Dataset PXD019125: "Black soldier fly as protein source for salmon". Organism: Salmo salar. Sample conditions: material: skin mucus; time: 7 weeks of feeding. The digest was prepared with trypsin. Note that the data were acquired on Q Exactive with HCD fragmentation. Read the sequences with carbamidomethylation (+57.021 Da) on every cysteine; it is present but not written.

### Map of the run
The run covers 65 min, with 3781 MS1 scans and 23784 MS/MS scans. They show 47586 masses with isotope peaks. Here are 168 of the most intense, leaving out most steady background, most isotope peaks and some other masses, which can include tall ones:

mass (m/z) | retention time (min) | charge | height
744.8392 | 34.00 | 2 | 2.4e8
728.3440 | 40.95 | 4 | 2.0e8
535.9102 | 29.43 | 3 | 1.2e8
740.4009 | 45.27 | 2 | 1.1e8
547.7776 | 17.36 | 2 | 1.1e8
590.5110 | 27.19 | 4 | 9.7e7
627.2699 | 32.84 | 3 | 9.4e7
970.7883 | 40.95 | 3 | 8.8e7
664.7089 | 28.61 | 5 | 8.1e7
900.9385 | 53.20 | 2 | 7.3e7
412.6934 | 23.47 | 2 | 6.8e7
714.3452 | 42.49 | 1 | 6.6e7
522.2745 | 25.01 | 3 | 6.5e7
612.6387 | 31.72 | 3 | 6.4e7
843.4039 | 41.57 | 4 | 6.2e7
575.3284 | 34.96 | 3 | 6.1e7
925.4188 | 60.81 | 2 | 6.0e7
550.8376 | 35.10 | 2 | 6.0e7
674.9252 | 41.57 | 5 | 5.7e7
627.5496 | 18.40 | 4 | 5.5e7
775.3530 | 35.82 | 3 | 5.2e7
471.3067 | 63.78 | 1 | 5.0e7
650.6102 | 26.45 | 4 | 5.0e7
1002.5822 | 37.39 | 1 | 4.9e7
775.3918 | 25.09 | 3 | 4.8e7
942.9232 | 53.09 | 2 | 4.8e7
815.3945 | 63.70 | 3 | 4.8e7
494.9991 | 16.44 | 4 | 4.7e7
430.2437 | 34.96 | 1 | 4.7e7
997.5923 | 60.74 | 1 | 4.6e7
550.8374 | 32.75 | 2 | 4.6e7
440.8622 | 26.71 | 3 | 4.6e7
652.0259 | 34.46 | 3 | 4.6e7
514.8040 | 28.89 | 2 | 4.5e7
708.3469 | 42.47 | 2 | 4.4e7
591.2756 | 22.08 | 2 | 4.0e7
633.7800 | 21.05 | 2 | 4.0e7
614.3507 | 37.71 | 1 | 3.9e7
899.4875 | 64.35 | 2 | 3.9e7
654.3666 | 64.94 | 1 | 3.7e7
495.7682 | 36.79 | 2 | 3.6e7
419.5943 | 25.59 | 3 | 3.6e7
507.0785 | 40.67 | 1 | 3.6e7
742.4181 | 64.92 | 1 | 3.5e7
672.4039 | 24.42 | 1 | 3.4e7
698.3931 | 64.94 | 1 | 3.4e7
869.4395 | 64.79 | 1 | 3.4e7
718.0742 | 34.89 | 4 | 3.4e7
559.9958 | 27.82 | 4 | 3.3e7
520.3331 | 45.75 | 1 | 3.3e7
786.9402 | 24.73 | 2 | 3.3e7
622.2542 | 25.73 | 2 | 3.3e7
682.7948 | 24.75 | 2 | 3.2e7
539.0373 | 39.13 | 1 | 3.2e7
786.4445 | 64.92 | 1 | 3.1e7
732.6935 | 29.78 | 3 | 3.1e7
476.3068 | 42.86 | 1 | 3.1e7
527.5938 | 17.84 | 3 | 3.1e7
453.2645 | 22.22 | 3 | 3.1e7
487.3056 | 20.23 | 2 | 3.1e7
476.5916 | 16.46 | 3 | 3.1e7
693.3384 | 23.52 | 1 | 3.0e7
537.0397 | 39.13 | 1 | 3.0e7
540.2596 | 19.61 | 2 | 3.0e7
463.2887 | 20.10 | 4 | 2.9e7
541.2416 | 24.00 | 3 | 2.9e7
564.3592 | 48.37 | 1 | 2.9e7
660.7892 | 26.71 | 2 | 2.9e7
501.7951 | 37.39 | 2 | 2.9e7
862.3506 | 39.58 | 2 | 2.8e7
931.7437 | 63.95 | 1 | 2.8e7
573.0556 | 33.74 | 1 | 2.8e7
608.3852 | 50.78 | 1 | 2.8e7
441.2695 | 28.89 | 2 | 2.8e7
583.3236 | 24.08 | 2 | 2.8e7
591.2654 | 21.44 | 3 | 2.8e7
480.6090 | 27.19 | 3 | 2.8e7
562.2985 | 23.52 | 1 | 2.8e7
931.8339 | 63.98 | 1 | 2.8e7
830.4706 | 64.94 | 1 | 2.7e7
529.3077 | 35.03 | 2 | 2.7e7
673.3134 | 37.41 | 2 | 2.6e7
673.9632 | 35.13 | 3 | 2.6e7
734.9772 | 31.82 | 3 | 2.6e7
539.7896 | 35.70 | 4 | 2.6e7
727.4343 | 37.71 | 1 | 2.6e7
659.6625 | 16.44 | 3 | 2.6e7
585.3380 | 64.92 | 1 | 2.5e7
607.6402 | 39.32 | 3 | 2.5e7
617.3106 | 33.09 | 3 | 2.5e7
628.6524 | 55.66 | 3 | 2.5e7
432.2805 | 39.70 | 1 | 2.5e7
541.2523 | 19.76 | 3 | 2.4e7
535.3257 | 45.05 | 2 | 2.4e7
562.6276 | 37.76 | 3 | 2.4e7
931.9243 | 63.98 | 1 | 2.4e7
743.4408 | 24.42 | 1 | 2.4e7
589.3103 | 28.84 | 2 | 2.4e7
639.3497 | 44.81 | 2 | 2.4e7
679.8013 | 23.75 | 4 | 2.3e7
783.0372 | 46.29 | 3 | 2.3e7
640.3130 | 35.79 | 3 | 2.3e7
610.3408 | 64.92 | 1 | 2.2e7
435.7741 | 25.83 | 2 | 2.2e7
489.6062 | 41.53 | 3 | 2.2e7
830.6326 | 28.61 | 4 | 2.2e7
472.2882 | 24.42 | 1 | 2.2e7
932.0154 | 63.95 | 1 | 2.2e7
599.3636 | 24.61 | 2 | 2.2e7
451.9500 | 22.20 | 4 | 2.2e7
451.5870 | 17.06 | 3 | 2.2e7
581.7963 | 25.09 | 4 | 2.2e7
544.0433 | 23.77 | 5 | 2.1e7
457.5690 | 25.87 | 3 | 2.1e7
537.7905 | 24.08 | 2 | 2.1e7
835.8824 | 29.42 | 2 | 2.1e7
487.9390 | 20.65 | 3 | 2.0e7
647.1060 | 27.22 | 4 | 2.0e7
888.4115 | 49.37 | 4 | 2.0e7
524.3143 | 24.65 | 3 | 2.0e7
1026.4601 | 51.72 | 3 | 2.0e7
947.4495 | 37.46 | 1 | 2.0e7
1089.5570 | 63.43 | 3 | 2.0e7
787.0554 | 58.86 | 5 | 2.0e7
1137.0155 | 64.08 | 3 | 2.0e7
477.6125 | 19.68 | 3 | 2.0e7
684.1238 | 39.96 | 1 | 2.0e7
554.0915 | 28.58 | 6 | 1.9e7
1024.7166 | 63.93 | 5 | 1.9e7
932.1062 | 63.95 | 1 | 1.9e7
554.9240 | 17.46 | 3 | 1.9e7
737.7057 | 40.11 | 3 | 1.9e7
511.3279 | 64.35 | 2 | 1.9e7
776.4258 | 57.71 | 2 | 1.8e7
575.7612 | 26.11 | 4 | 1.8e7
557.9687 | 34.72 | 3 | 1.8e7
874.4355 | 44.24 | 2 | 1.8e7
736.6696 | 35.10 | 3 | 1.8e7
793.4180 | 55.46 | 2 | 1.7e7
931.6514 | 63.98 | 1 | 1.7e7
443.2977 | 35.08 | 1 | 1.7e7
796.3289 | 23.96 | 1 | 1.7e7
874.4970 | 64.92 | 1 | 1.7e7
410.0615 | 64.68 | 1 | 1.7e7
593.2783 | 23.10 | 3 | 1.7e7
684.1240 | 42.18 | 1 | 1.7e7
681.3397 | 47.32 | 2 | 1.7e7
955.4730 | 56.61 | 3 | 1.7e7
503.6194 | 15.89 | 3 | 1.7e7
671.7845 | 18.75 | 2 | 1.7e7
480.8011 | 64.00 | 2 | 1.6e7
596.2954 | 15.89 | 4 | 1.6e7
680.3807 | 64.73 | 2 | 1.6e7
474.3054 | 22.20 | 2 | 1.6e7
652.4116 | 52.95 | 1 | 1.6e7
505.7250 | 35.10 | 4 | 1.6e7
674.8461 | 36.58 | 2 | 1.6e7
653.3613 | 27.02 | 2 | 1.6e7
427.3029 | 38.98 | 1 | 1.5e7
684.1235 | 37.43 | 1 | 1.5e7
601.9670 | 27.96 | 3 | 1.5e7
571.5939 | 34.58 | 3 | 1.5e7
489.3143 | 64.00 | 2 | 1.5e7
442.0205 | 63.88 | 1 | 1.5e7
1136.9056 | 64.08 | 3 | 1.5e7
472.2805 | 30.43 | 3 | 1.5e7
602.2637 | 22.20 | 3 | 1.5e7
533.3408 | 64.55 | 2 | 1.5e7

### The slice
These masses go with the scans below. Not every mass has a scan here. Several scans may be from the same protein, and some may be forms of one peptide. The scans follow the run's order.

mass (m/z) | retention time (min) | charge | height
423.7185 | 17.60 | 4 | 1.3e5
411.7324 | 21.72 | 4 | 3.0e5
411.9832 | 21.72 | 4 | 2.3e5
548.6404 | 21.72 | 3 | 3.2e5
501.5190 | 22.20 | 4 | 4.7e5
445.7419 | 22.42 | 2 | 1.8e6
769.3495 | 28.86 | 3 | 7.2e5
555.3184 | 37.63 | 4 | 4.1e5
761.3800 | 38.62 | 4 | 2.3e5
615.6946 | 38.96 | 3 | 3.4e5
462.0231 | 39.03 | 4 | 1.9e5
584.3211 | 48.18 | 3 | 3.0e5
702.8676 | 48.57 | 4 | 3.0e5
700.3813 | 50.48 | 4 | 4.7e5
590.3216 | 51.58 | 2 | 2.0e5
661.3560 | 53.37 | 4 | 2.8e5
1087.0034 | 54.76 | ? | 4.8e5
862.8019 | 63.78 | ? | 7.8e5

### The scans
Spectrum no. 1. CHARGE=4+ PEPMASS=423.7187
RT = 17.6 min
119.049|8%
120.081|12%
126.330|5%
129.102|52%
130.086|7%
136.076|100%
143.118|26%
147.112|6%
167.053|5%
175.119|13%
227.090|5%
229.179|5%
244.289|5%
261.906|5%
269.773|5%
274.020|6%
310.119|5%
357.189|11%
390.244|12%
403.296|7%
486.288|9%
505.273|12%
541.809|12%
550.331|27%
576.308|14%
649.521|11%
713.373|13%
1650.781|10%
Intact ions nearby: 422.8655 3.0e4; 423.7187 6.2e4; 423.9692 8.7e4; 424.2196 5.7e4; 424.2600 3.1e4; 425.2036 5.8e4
Match: YSDMIKAAVHADKSR (confidence 0.90)
Source protein: Histone H1.0 (H10, C0H823)
Assigned peaks: {"imm(Y)": 136.08, "y1": 175.12, "y6(2+)": 357.19, "y3": 390.24, "y4": 505.27, "y10(2+)": 541.81, "y5": 576.31, "y6": 713.37}

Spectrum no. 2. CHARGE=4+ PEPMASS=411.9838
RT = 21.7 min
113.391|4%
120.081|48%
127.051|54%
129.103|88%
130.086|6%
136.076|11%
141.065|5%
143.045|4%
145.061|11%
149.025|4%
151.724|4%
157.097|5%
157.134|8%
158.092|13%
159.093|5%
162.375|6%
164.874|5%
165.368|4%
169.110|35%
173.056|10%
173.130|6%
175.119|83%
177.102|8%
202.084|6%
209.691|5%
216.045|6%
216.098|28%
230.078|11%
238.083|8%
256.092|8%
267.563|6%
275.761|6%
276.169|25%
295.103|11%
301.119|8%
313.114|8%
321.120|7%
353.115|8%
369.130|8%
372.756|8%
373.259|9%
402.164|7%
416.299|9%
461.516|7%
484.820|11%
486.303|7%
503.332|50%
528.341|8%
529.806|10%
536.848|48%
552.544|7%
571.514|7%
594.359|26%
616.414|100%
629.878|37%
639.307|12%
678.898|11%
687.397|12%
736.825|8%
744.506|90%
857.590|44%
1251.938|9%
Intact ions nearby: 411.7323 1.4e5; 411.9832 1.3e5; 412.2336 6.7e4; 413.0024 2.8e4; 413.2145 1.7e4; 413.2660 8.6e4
Match: VGDNADSQIKLSLKR picked at isotope +1 (confidence 0.98)
Source protein: Histone H1.0 (H10, C0H823)
Assigned peaks: {"a2": 129.10, "GD-28 internal": 145.06, "b2": 157.10, "y1-17": 158.09, "GD internal": 173.06, "y1": 175.12, "DN-28 internal": 202.08, "SQ internal": 216.10, "DN internal": 230.08, "y6(2+)": 372.76, "y6(2+) 13C": 373.26, "ADSQ internal": 402.16, "y3": 416.30, "y8-17(2+)": 484.82, "y4-17": 486.30, "y4": 503.33, "y9-17(2+)": 528.34, "y9(2+)": 536.85, "y10(2+)": 594.36, "y5": 616.41, "y11(2+)": 629.88, "y6": 744.51, "y7": 857.59}

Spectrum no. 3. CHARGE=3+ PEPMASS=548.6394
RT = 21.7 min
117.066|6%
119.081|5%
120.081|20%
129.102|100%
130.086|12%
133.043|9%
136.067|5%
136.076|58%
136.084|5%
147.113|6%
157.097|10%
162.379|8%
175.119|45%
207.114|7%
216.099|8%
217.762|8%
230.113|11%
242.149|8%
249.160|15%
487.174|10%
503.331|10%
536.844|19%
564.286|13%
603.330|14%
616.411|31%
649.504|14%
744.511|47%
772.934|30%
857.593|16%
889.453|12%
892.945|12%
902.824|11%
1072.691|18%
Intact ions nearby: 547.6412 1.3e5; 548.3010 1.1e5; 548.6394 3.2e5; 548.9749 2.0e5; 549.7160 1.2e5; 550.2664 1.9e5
Match: VGDNADSQIKLSLKR (confidence 0.99)
Source protein: Histone H1.0 (H10, C0H823)
Assigned peaks: {"a2": 129.10, "b2": 157.10, "y1": 175.12, "SQ internal": 216.10, "QI internal": 242.15, "y4": 503.33, "y9(2+)": 536.84, "y5": 616.41, "y6": 744.51, "y14(2+)": 772.93, "y7": 857.59, "y9": 1072.69}

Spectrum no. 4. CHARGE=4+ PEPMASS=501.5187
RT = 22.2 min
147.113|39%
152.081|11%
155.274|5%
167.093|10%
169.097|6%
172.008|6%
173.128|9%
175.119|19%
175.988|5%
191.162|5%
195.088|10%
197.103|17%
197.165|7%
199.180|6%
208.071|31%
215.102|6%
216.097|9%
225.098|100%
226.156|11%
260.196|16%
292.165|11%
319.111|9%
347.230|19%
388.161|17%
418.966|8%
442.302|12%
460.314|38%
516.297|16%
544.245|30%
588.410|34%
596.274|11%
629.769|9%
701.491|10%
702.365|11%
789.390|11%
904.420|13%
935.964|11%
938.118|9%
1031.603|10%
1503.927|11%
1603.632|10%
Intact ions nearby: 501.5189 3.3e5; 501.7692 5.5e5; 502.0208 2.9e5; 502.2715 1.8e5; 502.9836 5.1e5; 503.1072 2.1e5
Match: SHYKVGDNADSQIKLSLK (confidence 0.99)
Source protein: Histone H1.0 (H10, C0H823)
Assigned peaks: {"y1": 147.11, "a2": 197.10, "SQ internal": 216.10, "b2": 225.10, "y2": 260.20, "YK internal": 292.17, "y3": 347.23, "b3": 388.16, "y4-18": 442.30, "y4": 460.31, "b10(2+)": 544.25, "y5": 588.41, "y6": 701.49, "y9": 1031.60}

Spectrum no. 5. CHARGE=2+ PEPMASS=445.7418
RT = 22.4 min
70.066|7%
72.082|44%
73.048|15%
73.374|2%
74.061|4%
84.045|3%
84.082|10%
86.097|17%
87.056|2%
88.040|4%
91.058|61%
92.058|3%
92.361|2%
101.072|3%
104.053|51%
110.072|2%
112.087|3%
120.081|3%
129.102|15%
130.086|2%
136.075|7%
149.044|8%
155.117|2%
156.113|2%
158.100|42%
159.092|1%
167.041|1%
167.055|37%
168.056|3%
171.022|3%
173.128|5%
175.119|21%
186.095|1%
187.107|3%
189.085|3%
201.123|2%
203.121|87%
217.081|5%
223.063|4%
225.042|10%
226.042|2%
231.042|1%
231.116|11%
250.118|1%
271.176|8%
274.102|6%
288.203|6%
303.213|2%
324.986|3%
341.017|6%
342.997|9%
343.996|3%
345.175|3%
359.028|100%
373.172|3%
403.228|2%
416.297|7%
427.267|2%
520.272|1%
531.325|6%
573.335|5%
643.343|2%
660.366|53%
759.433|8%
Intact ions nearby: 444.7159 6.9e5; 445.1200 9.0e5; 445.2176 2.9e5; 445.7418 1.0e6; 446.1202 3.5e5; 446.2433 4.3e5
Match: MVSEGVLR (confidence 0.95)
Source protein: Histone H1.0 (H10, C0H823)
Assigned peaks: {"imm(V)": 72.08, "imm(E-18)": 84.05, "imm(L/I)": 86.10, "imm(M)": 104.05, "imm(R-17)": 112.09, "y1": 175.12, "VS internal": 187.11, "SE-28 internal": 189.09, "a2": 203.12, "SE internal": 217.08, "b2": 231.12, "y2-17": 271.18, "SEG internal": 274.10, "y2": 288.20, "VSEG internal": 373.17, "y4-17": 427.27, "y5": 573.34, "y6-17": 643.34, "y6": 660.37, "y7": 759.43}

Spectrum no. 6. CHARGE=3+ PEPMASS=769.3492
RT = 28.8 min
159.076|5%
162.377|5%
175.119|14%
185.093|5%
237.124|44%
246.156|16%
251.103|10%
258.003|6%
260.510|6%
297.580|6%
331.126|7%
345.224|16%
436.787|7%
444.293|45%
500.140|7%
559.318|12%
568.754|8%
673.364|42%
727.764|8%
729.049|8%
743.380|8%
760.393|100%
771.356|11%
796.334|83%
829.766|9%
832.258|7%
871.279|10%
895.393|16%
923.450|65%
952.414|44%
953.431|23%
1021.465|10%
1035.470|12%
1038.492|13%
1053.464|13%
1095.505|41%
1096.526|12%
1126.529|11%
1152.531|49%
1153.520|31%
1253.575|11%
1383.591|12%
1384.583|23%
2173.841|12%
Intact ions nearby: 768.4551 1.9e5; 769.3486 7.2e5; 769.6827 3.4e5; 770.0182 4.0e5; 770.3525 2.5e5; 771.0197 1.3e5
Match: TYERMDVGTTGGDYSNDVVAR (confidence 0.99)
Source protein: Lysozyme g (lysG, A6PZ97)
Assigned peaks: {"GT internal": 159.08, "y1": 175.12, "a2": 237.12, "y2": 246.16, "YS internal": 251.10, "TGGD internal": 331.13, "y3": 345.22, "y4": 444.29, "y5": 559.32, "b10-18(2+)": 568.75, "y6": 673.36, "y7": 760.39, "b6": 796.33, "b7": 895.39, "y8": 923.45, "b8": 952.41, "y19(2+)": 1021.47, "b9-18": 1035.47, "y9": 1038.49, "b9": 1053.46, "y10": 1095.51, "y11": 1152.53, "prec(2+)": 1153.52, "y12": 1253.58, "b13": 1383.59}

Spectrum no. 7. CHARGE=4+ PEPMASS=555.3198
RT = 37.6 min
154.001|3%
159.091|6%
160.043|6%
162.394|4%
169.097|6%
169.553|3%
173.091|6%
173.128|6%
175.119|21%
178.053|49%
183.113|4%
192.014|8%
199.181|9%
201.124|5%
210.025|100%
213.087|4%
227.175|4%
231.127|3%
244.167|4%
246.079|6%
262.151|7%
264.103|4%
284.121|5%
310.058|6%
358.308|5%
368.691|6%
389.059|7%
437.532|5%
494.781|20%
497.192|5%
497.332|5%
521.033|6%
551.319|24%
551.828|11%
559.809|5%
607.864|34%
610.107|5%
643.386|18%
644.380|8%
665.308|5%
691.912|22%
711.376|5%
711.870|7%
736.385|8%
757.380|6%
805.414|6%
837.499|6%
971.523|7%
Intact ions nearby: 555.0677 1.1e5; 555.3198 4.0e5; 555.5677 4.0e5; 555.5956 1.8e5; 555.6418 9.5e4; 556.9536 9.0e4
Match: VGQKHGLDPAIIAGIISRESR picked at isotope +1 (confidence 0.90)
Source protein: Lysozyme g (lysG, A6PZ97)
Assigned peaks: {"y1": 175.12, "y2": 262.15, "y9(2+)": 494.78, "y10(2+)": 551.32, "y11(2+)": 607.86, "y12(2+)": 643.39, "y13(2+)": 691.91, "y9-17": 971.52}

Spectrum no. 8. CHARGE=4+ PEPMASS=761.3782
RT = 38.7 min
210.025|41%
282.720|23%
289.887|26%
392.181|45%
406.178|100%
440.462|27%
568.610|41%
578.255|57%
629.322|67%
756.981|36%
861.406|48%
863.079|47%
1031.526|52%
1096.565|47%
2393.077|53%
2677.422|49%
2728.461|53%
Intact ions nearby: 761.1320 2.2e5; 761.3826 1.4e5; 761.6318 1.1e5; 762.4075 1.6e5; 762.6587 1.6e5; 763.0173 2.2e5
Match: RMEQEHMVNWVEKN(deam)VVTSITPQQEK picked at isotope +1 (confidence 0.30) / RMEQEHMVNWVEKNVVTSITPQQEK picked at isotope +2 (confidence 0.25)
Source protein: ATP synthase subunit b (LOC106566373, A0A1S3LGZ3), if the peptide is right
Assigned peaks (best match): {"b6(2+)": 406.18, "b9(2+)": 578.26, "y5": 629.32, "y9": 1031.53}

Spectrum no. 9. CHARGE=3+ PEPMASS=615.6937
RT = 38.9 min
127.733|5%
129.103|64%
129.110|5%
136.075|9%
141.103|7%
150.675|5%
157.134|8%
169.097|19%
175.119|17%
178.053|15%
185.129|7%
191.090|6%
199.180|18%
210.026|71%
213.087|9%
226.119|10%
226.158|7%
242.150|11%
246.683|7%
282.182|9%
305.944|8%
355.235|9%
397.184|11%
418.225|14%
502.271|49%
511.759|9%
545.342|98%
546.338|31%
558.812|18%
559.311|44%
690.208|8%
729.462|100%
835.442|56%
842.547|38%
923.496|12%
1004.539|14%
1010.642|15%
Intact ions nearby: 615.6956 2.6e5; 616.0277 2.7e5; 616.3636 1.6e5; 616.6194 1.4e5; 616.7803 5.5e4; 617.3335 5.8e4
Match: VGQKHGLDPAIIAGIISR (confidence 0.90)
Source protein: Lysozyme g (lysG, A6PZ97)
Assigned peaks: {"a2": 129.10, "PA-28 internal": 141.10, "AI-28 internal": 157.13, "PA internal": 169.10, "y1": 175.12, "AI internal": 185.13, "DP internal": 213.09, "IAG internal": 242.15, "PAI internal": 282.18, "IIAG internal": 355.24, "b8(2+)": 418.23, "b10(2+)": 502.27, "y5": 545.34, "b11(2+)": 558.81, "y7": 729.46, "b8": 835.44, "y8": 842.55, "y10": 1010.64}

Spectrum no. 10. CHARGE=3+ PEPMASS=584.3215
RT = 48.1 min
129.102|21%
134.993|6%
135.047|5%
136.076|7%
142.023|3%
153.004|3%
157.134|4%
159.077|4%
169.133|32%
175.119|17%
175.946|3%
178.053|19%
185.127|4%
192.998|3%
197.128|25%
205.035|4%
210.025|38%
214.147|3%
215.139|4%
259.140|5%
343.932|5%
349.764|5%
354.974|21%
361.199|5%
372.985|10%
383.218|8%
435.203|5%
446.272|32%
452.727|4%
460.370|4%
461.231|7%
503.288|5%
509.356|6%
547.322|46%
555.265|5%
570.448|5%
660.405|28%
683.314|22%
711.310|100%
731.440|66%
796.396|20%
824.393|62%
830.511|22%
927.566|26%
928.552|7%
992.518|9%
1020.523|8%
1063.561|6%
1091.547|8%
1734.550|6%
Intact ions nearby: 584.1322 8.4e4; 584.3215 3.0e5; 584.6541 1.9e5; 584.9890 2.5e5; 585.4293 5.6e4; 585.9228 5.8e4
Match: YRDFEIPVALTGLTR (confidence 0.99)
Source protein: Chloride intracellular channel protein 2 (clic3, A0A1S3KYR1)
Assigned peaks: {"imm(Y)": 136.08, "AL-28 internal": 157.13, "TG internal": 159.08, "PV-28 internal": 169.13, "y1": 175.12, "AL internal": 185.13, "PV internal": 197.13, "LT internal": 215.14, "y2-17": 259.14, "b3": 435.20, "y4": 446.27, "b7(2+)": 461.23, "y5": 547.32, "y6": 660.41, "a5": 683.31, "b5": 711.31, "y7": 731.44, "a6": 796.40, "b6": 824.39, "y8": 830.51, "y9": 927.57, "a8": 992.52, "b8": 1020.52, "a9": 1063.56, "b9": 1091.55}

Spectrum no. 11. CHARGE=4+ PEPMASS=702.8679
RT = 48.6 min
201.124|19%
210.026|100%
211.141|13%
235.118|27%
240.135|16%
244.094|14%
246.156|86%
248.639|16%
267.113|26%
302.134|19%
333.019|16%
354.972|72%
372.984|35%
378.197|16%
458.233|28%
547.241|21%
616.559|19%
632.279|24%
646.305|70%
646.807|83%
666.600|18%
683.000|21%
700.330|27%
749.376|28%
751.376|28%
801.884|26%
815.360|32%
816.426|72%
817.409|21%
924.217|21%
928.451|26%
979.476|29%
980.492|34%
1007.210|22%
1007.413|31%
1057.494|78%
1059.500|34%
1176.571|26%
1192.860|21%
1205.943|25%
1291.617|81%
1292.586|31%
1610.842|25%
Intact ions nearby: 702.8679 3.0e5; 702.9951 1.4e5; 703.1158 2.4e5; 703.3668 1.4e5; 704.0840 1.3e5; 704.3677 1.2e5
Match: SLMKLDQYLLTPLPHELDQNPDAR picked at isotope +1 (confidence 0.99)
Source protein: Chloride intracellular channel protein 2 (clic3, A0A1S3KYR1)
Assigned peaks: {"b2": 201.12, "PH internal": 235.12, "DQ internal": 244.09, "y2": 246.16, "y4": 458.23, "y11(2+)": 646.31, "y11(2+) 13C": 646.81, "y6": 700.33, "y13(2+)": 751.38, "y14(2+)": 801.88, "y7": 815.36, "b7": 816.43, "y8": 928.45, "b8": 979.48, "y9": 1057.49, "y11": 1291.62}

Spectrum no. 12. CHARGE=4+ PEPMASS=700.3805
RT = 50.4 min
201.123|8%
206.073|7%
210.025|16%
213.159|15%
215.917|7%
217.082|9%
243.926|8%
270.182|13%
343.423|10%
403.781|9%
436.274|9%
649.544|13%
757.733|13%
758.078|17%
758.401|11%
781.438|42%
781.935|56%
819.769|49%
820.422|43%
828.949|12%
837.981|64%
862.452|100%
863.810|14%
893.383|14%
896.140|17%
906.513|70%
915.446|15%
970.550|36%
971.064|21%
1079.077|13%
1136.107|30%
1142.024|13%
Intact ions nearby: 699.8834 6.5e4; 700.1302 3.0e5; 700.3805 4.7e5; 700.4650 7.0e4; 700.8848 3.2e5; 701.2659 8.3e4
Match: IVGAWDSEKHISQGTEILIEFIRR picked at isotope +1 (confidence 0.90)
Source protein: Lysozyme g (lysG, A6PZ97)
Assigned peaks: {"IS internal": 201.12, "b2": 213.16, "SE internal": 217.08, "b3": 270.18, "y19(3+)": 757.73, "y13(2+)": 781.44, "y13(2+) 13C": 781.94, "y20(3+)": 819.77, "y14(2+)": 837.98, "y22(3+)": 862.45, "y15(2+)": 906.51, "y16(2+)": 970.55, "y19(2+)": 1136.11}

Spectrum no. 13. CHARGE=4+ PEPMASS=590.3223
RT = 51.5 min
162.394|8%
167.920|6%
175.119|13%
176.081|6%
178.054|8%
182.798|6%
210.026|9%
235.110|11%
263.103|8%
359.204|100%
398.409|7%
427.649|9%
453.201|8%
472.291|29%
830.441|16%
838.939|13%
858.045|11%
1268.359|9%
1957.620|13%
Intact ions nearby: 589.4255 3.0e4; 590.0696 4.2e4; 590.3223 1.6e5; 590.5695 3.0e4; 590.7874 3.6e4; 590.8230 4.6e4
Match: LCHLLGLNVM(ox)EFTRAILSPR picked at isotope +2 (confidence 0.60)
Source protein: Myosin-10 isoform X1 (LOC106587011, A0A1S3PRH4), if the peptide is right
Assigned peaks: {"y1": 175.12, "y3": 359.20, "y4": 472.29}

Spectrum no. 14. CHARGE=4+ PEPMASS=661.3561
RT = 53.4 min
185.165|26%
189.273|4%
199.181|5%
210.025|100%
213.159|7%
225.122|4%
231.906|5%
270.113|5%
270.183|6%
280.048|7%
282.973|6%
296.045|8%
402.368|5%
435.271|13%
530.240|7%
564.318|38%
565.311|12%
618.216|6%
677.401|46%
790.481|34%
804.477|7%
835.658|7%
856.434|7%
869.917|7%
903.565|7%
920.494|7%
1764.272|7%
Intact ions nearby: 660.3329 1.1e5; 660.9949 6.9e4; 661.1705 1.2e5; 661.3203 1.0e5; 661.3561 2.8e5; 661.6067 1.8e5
Match: IVGAWDSEKHISQGTEILIEFIR picked at isotope +1 (confidence 0.90)
Source protein: Lysozyme g (lysG, A6PZ97)
Assigned peaks: {"a2": 185.17, "b2": 213.16, "b3": 270.18, "y3": 435.27, "y4": 564.32, "y5": 677.40, "y6": 790.48, "b16(2+)": 869.92, "y7": 903.57}

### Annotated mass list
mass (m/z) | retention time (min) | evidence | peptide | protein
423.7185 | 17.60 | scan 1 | YSDMIKAAVHADKSR | H10
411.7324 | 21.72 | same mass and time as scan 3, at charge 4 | VGDNADSQIKLSLKR | H10
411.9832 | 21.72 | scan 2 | VGDNADSQIKLSLKR picked at isotope +1 | H10
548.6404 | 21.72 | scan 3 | VGDNADSQIKLSLKR | H10
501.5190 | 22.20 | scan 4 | SHYKVGDNADSQIKLSLK | H10
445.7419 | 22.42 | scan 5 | MVSEGVLR | H10
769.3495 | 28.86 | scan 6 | TYERMDVGTTGGDYSNDVVAR | lysG
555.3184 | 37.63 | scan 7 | VGQKHGLDPAIIAGIISRESR picked at isotope +1 | lysG
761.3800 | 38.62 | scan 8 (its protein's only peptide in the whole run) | RMEQEHMVNWVEKN(deam)VVTSITPQQEK picked at isotope +1 (only a guess) | ATP synthase subunit b (A0A1S3LGZ3), if the peptide is right (rests on one peptide)
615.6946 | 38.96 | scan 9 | VGQKHGLDPAIIAGIISR | lysG
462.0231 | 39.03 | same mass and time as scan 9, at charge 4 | VGQKHGLDPAIIAGIISR | lysG
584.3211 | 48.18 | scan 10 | YRDFEIPVALTGLTR | clic3
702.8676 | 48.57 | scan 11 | SLMKLDQYLLTPLPHELDQNPDAR picked at isotope +1 | clic3
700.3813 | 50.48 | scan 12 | IVGAWDSEKHISQGTEILIEFIRR picked at isotope +1 | lysG
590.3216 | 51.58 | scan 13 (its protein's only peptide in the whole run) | LCHLLGLNVM(ox)EFTRAILSPR picked at isotope +2 (uncertain) | Myosin-10 isoform X1 (A0A1S3PRH4), if the peptide is right (rests on one peptide)
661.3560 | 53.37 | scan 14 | IVGAWDSEKHISQGTEILIEFIR picked at isotope +1 | lysG
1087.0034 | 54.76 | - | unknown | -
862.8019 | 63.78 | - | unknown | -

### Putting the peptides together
- Scans 1, 2, 3, 4 and 5: 4 peptides of Histone H1.0 (H10, C0H823). These scans cover residues 27-41 and 55-81 of its 276 residues.
- Scans 6, 7, 9, 12 and 14: 5 peptides of Lysozyme g (lysG, A6PZ97). These scans cover residues 70-90, 118-141 and 171-191 of its 200 residues.
- Scans 10 and 11: 2 peptides of Chloride intracellular channel protein 2 (clic3, A0A1S3KYR1). These scans cover residues 135-158 and 191-205 of its 239 residues.